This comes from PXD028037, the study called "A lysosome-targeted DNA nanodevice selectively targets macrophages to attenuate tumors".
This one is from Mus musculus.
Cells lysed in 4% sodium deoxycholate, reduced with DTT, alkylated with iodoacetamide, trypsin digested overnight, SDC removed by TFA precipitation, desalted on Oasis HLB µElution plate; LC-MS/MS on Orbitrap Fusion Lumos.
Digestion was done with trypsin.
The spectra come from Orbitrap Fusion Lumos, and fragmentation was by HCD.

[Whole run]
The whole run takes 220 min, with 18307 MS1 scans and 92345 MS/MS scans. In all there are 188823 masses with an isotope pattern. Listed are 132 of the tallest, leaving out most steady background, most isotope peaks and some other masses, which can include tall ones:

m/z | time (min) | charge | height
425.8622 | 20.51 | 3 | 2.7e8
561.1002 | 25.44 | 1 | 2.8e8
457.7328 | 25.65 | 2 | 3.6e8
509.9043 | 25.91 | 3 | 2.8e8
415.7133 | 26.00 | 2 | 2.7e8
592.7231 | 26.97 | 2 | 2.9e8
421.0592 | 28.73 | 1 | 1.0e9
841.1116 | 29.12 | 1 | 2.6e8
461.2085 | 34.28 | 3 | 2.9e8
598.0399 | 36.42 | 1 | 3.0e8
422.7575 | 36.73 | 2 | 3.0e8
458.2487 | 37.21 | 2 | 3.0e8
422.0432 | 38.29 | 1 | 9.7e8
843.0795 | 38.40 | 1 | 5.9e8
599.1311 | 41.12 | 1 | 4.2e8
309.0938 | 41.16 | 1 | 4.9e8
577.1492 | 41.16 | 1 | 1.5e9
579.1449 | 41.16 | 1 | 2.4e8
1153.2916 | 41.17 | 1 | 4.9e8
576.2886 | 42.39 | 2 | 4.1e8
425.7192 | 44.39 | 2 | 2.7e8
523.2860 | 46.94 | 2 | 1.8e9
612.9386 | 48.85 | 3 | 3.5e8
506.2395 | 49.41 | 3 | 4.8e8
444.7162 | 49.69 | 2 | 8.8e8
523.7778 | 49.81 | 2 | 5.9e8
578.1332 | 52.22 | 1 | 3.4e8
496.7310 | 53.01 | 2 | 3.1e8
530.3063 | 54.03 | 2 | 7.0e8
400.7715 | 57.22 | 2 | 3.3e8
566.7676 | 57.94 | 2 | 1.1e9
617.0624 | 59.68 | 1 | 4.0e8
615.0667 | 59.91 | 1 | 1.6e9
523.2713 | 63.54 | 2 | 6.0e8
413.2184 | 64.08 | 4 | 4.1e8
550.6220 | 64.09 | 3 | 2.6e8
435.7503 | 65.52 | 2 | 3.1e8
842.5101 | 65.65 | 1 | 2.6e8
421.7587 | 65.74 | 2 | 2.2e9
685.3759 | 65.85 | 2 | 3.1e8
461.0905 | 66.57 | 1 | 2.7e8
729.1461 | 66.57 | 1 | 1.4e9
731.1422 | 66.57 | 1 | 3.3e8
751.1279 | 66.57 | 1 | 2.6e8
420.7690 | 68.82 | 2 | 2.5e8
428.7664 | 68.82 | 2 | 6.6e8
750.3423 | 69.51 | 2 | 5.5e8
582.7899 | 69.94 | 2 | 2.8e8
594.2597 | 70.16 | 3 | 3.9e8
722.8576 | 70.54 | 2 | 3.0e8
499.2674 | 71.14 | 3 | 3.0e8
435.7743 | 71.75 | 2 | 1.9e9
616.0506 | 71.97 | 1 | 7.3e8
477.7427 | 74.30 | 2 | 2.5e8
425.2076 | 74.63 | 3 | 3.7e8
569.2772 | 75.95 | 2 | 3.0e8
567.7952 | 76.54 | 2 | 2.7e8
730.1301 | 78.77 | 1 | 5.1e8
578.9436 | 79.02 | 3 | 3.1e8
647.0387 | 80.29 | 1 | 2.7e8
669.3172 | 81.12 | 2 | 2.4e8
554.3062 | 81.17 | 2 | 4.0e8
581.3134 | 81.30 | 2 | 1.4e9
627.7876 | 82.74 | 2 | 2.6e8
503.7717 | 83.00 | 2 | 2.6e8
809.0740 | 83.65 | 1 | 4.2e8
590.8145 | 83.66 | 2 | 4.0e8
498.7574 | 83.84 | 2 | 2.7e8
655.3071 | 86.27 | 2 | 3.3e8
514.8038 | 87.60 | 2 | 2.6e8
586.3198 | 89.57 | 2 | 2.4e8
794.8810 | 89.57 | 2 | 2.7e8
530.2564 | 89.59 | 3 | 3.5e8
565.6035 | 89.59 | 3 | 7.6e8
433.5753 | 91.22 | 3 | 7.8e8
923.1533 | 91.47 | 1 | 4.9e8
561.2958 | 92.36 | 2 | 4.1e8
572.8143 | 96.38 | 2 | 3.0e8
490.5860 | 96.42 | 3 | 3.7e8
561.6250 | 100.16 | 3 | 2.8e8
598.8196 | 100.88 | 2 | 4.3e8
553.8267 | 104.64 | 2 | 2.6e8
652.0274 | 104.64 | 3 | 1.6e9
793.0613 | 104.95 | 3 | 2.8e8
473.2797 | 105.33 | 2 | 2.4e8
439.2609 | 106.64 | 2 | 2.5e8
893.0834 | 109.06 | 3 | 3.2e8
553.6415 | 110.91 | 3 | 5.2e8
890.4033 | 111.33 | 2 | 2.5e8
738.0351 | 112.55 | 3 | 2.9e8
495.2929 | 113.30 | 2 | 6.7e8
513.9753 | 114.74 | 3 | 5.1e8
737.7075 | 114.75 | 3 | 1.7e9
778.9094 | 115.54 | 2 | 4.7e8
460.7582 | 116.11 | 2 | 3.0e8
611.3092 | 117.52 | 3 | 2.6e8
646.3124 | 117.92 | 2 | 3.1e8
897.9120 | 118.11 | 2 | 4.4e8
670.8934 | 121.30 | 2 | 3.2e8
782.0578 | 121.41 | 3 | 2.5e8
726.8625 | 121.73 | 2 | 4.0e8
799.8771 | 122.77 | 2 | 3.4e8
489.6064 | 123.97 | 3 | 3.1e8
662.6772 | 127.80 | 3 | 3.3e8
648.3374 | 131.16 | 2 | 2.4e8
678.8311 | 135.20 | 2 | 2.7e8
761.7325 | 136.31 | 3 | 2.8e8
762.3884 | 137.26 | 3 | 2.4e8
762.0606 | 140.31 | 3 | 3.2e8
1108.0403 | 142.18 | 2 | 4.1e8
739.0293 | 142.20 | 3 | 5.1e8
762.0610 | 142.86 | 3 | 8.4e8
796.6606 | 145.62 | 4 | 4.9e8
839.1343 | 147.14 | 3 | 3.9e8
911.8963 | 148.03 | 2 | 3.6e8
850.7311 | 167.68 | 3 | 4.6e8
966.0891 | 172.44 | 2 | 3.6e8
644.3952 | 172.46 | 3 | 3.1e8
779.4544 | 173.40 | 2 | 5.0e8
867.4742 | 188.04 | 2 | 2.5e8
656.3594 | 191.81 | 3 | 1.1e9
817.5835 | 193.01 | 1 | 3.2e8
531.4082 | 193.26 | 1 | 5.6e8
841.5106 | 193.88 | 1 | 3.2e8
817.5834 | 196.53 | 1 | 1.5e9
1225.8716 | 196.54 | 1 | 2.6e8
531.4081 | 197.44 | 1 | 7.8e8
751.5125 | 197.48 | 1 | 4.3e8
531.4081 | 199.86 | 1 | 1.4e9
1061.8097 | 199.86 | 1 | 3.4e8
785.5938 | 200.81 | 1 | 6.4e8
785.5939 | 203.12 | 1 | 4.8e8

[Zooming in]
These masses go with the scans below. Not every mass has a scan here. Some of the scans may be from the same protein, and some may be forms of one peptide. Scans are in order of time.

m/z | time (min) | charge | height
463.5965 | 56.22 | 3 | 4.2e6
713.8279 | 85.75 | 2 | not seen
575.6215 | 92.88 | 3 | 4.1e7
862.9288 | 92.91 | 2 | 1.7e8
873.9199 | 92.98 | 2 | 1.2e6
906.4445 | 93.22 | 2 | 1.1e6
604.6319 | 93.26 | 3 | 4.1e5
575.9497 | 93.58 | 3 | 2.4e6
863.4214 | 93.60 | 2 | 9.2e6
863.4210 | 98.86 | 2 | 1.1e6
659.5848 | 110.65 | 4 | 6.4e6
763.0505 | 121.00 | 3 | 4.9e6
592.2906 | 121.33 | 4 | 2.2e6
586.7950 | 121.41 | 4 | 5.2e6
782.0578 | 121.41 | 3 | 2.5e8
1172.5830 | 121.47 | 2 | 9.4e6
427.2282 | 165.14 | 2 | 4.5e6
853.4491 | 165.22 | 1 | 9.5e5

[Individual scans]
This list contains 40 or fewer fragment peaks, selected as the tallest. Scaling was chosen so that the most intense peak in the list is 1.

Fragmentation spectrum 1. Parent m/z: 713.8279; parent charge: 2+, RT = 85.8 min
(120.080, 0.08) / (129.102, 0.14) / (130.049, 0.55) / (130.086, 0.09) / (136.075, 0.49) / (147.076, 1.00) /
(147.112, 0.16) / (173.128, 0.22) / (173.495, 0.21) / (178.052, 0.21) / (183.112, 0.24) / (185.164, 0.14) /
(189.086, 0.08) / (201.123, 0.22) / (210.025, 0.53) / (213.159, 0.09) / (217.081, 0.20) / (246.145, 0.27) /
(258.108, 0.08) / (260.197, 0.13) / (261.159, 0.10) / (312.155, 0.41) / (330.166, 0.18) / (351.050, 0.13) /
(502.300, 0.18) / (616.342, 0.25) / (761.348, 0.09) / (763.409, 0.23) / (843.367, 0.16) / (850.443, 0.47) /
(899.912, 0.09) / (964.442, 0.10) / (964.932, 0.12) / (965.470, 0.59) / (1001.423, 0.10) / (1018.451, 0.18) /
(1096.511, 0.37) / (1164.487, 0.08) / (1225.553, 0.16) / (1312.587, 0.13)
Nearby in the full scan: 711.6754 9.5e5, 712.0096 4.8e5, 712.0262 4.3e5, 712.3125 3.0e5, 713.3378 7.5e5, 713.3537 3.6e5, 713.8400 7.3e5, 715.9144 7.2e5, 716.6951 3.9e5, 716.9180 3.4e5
Peak annotations: y1+ (147.076), y1-NH3+ (130.049), imm Y (136.075), y2+ (246.145), b8+ (1018.451), b2+ (261.159), b8-NH3+ (1001.423), b6+ (761.348), b9-NH3+ (1164.487), imm F (120.080)
Proposed sequence: FLENQEQEYVQ, almost certain

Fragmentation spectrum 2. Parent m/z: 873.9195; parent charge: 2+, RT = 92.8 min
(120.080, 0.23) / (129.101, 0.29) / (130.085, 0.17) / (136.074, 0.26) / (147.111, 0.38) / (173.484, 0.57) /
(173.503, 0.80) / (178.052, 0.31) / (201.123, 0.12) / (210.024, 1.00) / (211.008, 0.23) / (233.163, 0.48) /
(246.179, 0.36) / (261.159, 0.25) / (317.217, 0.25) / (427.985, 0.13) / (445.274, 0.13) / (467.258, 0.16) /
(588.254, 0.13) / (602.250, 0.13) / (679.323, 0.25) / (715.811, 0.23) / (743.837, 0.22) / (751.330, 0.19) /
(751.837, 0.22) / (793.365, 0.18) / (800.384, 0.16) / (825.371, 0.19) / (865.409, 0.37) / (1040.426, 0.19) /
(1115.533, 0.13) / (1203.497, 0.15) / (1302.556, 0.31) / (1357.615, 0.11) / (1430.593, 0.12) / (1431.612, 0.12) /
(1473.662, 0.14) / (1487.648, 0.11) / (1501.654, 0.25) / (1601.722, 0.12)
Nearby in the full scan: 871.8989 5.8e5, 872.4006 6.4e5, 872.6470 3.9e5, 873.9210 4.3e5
Peak annotations: a2+ (233.163), y1+ (147.111), precursor-NH3++ (865.409), y2+ (246.179), b10+ (1302.556), y1-H2O+ (129.101), imm Y (136.074), y11++ (679.323), y3+ (317.217), b12+ (1501.654), b2+ (261.159), imm F (120.080), y12++ (743.837), b8+ (1040.426), y1-NH3+ (130.085), y13++ (800.384), b9+ (1203.497), a12+ (1473.662), y9+ (1115.533), y4+ (445.274), b11+ (1430.593), y11+ (1357.615)
Proposed sequence: FLENQEQEYVQAVK, carrying a sodium ion in place of a proton (+21.982 Da) at an undetermined site, highly likely

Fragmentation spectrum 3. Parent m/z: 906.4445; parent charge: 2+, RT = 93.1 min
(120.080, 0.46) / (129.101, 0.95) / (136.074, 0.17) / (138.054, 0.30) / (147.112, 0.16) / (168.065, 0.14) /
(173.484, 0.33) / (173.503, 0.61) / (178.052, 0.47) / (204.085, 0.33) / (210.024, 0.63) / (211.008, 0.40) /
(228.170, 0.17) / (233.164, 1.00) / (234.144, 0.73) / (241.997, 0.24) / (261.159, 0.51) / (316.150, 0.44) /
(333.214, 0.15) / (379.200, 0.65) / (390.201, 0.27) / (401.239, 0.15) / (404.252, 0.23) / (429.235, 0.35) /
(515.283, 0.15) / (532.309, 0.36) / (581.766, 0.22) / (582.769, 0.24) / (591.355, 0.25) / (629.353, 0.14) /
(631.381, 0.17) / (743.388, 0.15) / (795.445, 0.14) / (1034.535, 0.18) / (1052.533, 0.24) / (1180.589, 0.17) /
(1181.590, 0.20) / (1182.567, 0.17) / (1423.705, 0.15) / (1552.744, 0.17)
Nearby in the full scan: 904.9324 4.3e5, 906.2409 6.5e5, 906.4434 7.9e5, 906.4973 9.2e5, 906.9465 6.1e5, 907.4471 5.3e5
Relative to scan 1, the neutral mass is about 385.23 Da heavier. Recurring here: scan 1's b2+. Shifted by that mass: that scan's y1+ to 532.309 (y5+ here), y2+ to 631.381 (y6+ here).
Peak annotations: a2+ (233.164), y2+ (234.144), b2+ (261.159), imm F (120.080), y5+ (532.309), b3+ (390.201), y4+ (404.252), y10+ M+1 (1181.590), y9-NH3+ (1034.535), y10+ (1180.589), imm Y (136.074), y6+ (631.381), y5-NH3+ (515.283), y3+ (333.214)
Proposed sequence: FLENQEQEYVQAVKS, almost certain

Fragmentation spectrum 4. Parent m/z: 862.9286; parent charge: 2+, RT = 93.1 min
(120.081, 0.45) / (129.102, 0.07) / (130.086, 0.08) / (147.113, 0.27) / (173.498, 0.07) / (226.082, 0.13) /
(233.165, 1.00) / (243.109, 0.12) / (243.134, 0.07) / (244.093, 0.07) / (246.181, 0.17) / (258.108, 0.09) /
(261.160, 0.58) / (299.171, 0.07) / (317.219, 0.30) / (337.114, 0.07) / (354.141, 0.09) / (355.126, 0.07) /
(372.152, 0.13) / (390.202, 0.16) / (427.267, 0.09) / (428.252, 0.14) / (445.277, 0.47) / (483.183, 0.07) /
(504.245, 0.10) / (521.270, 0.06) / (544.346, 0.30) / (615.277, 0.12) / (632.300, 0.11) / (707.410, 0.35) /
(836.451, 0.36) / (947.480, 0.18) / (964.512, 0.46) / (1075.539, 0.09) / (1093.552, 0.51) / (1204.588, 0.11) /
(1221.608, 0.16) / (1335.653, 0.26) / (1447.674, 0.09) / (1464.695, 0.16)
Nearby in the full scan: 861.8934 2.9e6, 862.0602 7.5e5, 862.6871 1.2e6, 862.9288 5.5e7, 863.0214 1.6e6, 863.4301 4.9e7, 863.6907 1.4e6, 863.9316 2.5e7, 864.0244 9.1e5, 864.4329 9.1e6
Relative to scan 2, the neutral mass is about 21.98 Da lighter. The peaks in common include scan 2's b2+, y1+, y2+, y3+ and y4+. Moved by the same mass: scan 2's y9+ to 1093.552, y11+ to 1335.653.
Peak annotations: a2+ (233.165), b2+ (261.160), y9+ (1093.552), y4+ (445.277), y8+ (964.512), imm F (120.081), y7+ (836.451), y6+ (707.410), y3+ (317.219), y5+ (544.346), y1+ (147.113), y11+ (1335.653), y8-NH3+ (947.480), y2+ (246.181), y10+ (1221.608), b3+ (390.202), y12+ (1464.695), y4-NH3+ (428.252), internal ENQ (372.152), internal EN-H2O (226.082), internal NQ (243.109), b5-NH3+ (615.277), b5+ (632.300), y10-NH3+ (1204.588), b4+ (504.245), y12-NH3+ (1447.674), internal ENQ-H2O (354.141), y4-H2O+ (427.267), y9-H2O+ (1075.539), internal QE (258.108), y1-NH3+ (130.086), internal EN (244.093), y1-H2O+ (129.102), internal VQA (299.171), internal LE (243.134)
Proposed sequence: FLENQEQEYVQAVK, almost certain

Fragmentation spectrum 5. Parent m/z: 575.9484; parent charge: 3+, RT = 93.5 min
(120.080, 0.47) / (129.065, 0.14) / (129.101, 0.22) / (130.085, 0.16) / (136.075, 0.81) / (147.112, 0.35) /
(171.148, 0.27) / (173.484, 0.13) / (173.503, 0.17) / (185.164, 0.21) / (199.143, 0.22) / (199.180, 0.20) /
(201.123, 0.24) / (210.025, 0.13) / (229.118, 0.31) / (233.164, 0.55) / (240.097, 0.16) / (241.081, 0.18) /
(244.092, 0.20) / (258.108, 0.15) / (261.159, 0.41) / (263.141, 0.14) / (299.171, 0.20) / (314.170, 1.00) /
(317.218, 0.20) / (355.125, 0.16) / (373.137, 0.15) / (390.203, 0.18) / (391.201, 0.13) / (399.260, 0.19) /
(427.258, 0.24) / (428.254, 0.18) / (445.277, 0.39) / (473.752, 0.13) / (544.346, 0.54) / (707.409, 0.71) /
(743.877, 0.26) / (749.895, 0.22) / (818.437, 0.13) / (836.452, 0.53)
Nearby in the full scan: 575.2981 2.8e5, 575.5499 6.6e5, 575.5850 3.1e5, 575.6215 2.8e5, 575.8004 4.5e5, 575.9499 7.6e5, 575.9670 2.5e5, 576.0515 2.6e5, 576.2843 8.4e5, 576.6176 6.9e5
Against scan 4, this peptide measures about 0.98 Da heavier. Shared peaks include scan 4's b2+, b3+, y1+, y3+, y4+, y5+, y6+ and y7+.
Peak annotations: imm Y (136.075), y6+ (707.409), a2+ (233.164), y5+ (544.346), y7+ (836.452), imm F (120.080), b2+ (261.159), y4+ (445.277), y1+ (147.112), y1-H2O+ (129.101), internal N[Deamidated]Q (244.092), y3+ (317.218), internal VQA (299.171), y4-NH3+ (428.254), b3+ (390.203), internal EN[Deamidated]Q-H2O (355.125), internal QE-H2O (240.097), y1-NH3+ (130.085), internal EN[Deamidated]Q (373.137), internal QE (258.108), internal YV (263.141), y8-H2O++ (473.752), y7-H2O+ (818.437)
Proposed sequence: FLEN[Deamidated]QEQEYVQAVK, highly likely / FLENQ[Deamidated]EQEYVQAVK, less likely

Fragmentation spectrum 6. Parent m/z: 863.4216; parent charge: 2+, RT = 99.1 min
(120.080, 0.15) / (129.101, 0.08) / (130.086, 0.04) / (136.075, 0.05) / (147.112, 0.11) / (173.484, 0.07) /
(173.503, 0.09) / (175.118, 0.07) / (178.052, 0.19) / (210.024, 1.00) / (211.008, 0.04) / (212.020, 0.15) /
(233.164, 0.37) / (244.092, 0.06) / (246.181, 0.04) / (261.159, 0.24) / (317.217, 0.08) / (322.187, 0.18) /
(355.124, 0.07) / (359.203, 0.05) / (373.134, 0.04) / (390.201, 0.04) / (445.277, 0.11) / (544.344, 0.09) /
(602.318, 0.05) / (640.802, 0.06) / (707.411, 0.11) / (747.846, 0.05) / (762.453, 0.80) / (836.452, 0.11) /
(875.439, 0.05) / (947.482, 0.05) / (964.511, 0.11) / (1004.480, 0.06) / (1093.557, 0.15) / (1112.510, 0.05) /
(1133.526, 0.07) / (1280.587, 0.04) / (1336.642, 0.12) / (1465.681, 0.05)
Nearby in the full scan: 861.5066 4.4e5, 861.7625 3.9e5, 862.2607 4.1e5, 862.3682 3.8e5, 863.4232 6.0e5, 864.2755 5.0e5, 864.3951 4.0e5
The same neutral mass as scan 5, in a different charge state, but 6 min later. Shared peaks include scan 5's b2+, b3+, y1+, y3+, y4+, y5+, y6+ and y7+.
Peak annotations: a2+ (233.164), b2+ (261.159), imm F (120.080), y9+ (1093.557), y11+ (1336.642), y8+ (964.511), y1+ (147.112), y7+ (836.452), y4+ (445.277), y6+ (707.411), y5+ (544.344), y1-H2O+ (129.101), y3+ (317.217), internal EN[Deamidated]Q-H2O (355.124), imm Y (136.075), y8-NH3+ (947.482), y12+ (1465.681), b3+ (390.201), internal EN[Deamidated]Q (373.134), y1-NH3+ (130.086), y2+ (246.181)
Proposed sequence: FLEN[Deamidated]QEQEYVQAVK, highly likely / FLENQ[Deamidated]EQEYVQAVK, less likely

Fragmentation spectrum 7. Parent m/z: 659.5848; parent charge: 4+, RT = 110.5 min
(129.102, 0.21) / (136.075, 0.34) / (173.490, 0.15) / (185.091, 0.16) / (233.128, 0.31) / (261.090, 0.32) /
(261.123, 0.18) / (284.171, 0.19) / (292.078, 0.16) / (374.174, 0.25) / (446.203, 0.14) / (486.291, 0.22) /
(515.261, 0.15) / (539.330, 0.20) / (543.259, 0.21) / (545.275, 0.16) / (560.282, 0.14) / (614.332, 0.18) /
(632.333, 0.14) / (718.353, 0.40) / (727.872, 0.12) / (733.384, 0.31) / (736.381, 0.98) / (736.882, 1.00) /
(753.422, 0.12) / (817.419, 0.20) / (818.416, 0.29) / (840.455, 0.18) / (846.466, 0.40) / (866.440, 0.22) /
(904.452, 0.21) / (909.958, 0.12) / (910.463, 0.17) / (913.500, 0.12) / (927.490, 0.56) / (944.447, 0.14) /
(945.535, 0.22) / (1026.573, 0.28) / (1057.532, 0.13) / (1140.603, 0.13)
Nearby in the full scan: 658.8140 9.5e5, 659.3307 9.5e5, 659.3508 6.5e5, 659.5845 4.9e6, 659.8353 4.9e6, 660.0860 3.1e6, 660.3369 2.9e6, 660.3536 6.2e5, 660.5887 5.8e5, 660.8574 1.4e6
Peak annotations: y14++ M+1 (736.882), y14++ (736.381), y9+ (927.490), b8+ (718.353), imm Y (136.075), internal PY-CO (233.128), y16++ (866.440), y1-H2O+ (129.102), b10+ (904.452), b6-NH3+ (543.259), y5+ (539.330), b9+ (817.419), y2+ (284.171), y8+ (840.455), internal PY (261.123), y9-NH3+ (910.463), internal PSFNV (545.275), internal SP (185.091), b6+ (560.282), internal PSFN (446.203), y11+ (1140.603), y14-NH3++ (727.872), y7+ (753.422), y17++ (909.958)
Proposed sequence: YKGGPGSAVSPYPSFNVSSDVAALHK, highly likely

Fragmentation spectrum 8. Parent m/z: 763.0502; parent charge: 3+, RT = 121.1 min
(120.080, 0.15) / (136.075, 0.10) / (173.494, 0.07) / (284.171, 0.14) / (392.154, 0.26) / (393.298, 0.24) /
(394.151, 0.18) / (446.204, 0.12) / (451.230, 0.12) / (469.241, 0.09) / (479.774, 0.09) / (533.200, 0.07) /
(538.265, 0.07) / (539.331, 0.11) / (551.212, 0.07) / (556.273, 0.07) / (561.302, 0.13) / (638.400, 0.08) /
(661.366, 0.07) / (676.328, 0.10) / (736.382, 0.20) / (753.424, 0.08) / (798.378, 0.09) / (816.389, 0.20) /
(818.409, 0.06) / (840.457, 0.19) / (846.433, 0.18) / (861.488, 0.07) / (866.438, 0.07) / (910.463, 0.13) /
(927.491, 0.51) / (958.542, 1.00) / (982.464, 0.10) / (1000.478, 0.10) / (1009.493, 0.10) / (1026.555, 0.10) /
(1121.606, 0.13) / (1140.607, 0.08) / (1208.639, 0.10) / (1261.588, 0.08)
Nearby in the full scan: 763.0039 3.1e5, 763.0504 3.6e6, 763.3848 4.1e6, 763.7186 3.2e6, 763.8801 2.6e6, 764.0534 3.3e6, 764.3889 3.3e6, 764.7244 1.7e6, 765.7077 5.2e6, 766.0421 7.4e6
Compared with scan 7, this peptide measures about 348.18 Da lighter. The peaks in common include that scan's y2+, y5+, y7+, y8+, y9+, y11+, y14++ and y16++. Shifted by that mass: that scan's b9+ to 469.241 (b6+ here), b10+ to 556.273 (b7+ here).
Peak annotations: y9+ (927.491), y14++ (736.382), b9+ (816.389), y8+ (840.457), imm F (120.080), y2+ (284.171), y9-NH3+ (910.463), internal PSFN (446.204), b6-H2O+ (451.230), y5+ (539.331), imm Y (136.075), y10+ (1026.555), b11+ (1000.478), b11-H2O+ (982.464), b6+ (469.241), b9-H2O+ (798.378), y7+ (753.424), y6+ (638.400), y11+ (1140.607), b13+ (1261.588), y16++ (866.438), b7+ (556.273), b7-H2O+ (538.265)
Proposed sequence: GPGSAVSPYPSFNVSSDVAALHK, almost certain

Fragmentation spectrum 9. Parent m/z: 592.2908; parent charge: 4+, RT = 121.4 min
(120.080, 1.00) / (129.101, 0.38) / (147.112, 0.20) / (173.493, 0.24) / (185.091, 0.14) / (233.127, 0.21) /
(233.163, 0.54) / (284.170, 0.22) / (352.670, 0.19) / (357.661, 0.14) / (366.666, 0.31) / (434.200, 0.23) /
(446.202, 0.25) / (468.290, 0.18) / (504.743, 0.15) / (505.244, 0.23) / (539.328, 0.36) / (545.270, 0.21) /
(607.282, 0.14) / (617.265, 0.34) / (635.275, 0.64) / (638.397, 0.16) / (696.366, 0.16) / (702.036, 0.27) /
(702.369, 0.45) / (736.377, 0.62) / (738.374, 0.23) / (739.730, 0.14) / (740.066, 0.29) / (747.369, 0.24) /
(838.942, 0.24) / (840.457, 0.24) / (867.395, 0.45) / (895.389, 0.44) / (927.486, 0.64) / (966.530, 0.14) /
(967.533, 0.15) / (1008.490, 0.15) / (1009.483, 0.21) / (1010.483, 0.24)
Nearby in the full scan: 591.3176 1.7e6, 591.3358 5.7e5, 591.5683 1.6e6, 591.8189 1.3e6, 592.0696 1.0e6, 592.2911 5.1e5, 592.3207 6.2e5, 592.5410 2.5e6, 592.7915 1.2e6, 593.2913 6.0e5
Peak annotations: no assignments
Proposed sequence: unidentified

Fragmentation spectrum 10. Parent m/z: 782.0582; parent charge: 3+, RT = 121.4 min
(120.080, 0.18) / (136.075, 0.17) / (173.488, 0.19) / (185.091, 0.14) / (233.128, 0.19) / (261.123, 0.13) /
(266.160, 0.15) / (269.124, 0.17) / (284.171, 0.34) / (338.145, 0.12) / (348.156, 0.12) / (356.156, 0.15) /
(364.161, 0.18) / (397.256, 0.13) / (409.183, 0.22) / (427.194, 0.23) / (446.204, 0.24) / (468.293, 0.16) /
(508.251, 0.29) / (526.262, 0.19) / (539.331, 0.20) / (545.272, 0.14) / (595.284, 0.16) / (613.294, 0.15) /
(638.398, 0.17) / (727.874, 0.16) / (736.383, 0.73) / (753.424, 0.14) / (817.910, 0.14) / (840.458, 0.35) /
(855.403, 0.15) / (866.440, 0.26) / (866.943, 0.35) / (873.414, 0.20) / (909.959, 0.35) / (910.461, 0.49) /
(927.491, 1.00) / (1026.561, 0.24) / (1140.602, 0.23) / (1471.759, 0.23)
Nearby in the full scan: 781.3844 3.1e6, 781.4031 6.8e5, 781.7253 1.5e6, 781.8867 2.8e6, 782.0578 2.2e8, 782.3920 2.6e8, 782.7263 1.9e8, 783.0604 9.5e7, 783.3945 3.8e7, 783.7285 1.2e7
Against scan 8, the neutral mass is about 57.02 Da heavier. The peaks in common include that scan's y6+, y7+, y8+, y9+, y10+, y11+, y14++ and y16++. Shifted by that mass: scan 8's b6+ to 526.262 (b7+ here), b7+ to 613.294 (b8+ here), b9+ to 873.414 (b10+ here).
Peak annotations: y9+ (927.491), y14++ (736.383), y9-NH3+ (910.461), y8+ (840.458), y16++ M+1 (866.943), y17++ (909.959), y2+ (284.171), b7-H2O+ (508.251), y16++ (866.440), internal PSFN (446.204), y10+ (1026.561), y14+ (1471.759), y11+ (1140.602), b6+ (427.194), b6-H2O+ (409.183), b10+ (873.414), y5+ (539.331), b7+ (526.262), internal PY-CO (233.128), imm F (120.080), b4+ (269.124), y6+ (638.398), imm Y (136.075), b8-H2O+ (595.284), y14-NH3++ (727.874), y4+ (468.293), y2-H2O+ (266.160), b10-H2O+ (855.403), b5+ (356.156), b8+ (613.294), y7+ (753.424), y15++ (817.910), internal SP (185.091), internal PSFNV (545.272), internal PY (261.123), y3+ (397.256), internal SPY (348.156), b5-H2O+ (338.145)
Proposed sequence: GGPGSAVSPYPSFNVSSDVAALHK, almost certain

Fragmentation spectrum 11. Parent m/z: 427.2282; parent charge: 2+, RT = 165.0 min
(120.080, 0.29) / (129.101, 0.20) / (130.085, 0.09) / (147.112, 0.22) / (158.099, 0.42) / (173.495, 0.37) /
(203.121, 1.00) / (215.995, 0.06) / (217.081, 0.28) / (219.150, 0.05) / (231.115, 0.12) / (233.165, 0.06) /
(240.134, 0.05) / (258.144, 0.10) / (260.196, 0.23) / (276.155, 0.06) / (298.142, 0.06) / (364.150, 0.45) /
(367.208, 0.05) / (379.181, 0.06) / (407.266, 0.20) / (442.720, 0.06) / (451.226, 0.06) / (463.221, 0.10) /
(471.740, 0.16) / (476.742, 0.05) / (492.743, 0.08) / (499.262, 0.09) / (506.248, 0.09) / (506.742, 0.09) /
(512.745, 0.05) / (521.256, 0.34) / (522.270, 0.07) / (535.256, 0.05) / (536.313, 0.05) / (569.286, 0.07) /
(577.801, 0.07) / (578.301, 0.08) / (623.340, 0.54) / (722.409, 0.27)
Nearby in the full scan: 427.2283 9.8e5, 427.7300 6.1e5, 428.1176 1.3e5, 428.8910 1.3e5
Peak annotations: a2+ (203.121), y5+ (623.340), internal SEF (364.150), imm F (120.080), internal SE (217.081), y6+ (722.409), y2+ (260.196), y1+ (147.112), y1-H2O+ (129.101), y3+ (407.266), b2+ (231.115), internal VSEF (463.221), y1-NH3+ (130.085), y4+ (536.313)
Proposed sequence: MVSEFLK, almost certain

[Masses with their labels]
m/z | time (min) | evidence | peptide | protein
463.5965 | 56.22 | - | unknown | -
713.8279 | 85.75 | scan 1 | FLENQEQEYVQ | Anxa1
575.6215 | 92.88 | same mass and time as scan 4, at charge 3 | FLENQEQEYVQAVK | Anxa1
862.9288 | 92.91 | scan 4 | FLENQEQEYVQAVK | Anxa1
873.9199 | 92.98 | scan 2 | FLENQEQEYVQAVK with a sodium ion in place of a proton (+21.982 Da) (unlocalised) | Anxa1
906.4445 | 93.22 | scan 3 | FLENQEQEYVQAVKS | Anxa1
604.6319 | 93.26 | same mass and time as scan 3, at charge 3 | FLENQEQEYVQAVKS | Anxa1
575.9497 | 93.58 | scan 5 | FLEN[Deamidated]QEQEYVQAVK (site uncertain) | Anxa1
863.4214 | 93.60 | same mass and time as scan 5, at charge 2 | FLEN[Deamidated]QEQEYVQAVK (site uncertain) | Anxa1
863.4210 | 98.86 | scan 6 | FLEN[Deamidated]QEQEYVQAVK (site uncertain) | Anxa1
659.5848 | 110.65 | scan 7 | YKGGPGSAVSPYPSFNVSSDVAALHK | Anxa1
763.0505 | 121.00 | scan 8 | GPGSAVSPYPSFNVSSDVAALHK | Anxa1
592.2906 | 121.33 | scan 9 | unknown | -
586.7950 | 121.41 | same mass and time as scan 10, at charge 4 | GGPGSAVSPYPSFNVSSDVAALHK | Anxa1
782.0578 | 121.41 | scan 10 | GGPGSAVSPYPSFNVSSDVAALHK | Anxa1
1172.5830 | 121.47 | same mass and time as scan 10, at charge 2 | GGPGSAVSPYPSFNVSSDVAALHK | Anxa1
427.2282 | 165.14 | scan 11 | MVSEFLK | Anxa1
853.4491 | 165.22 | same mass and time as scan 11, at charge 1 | MVSEFLK | Anxa1

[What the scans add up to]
- Scans 1, 2, 3, 4, 5, 6, 7, 8, 10 and 11: 7 peptides of Annexin A1 (Anxa1, P10107). These scans cover residues 3-9 and 13-53 of its 346 residues.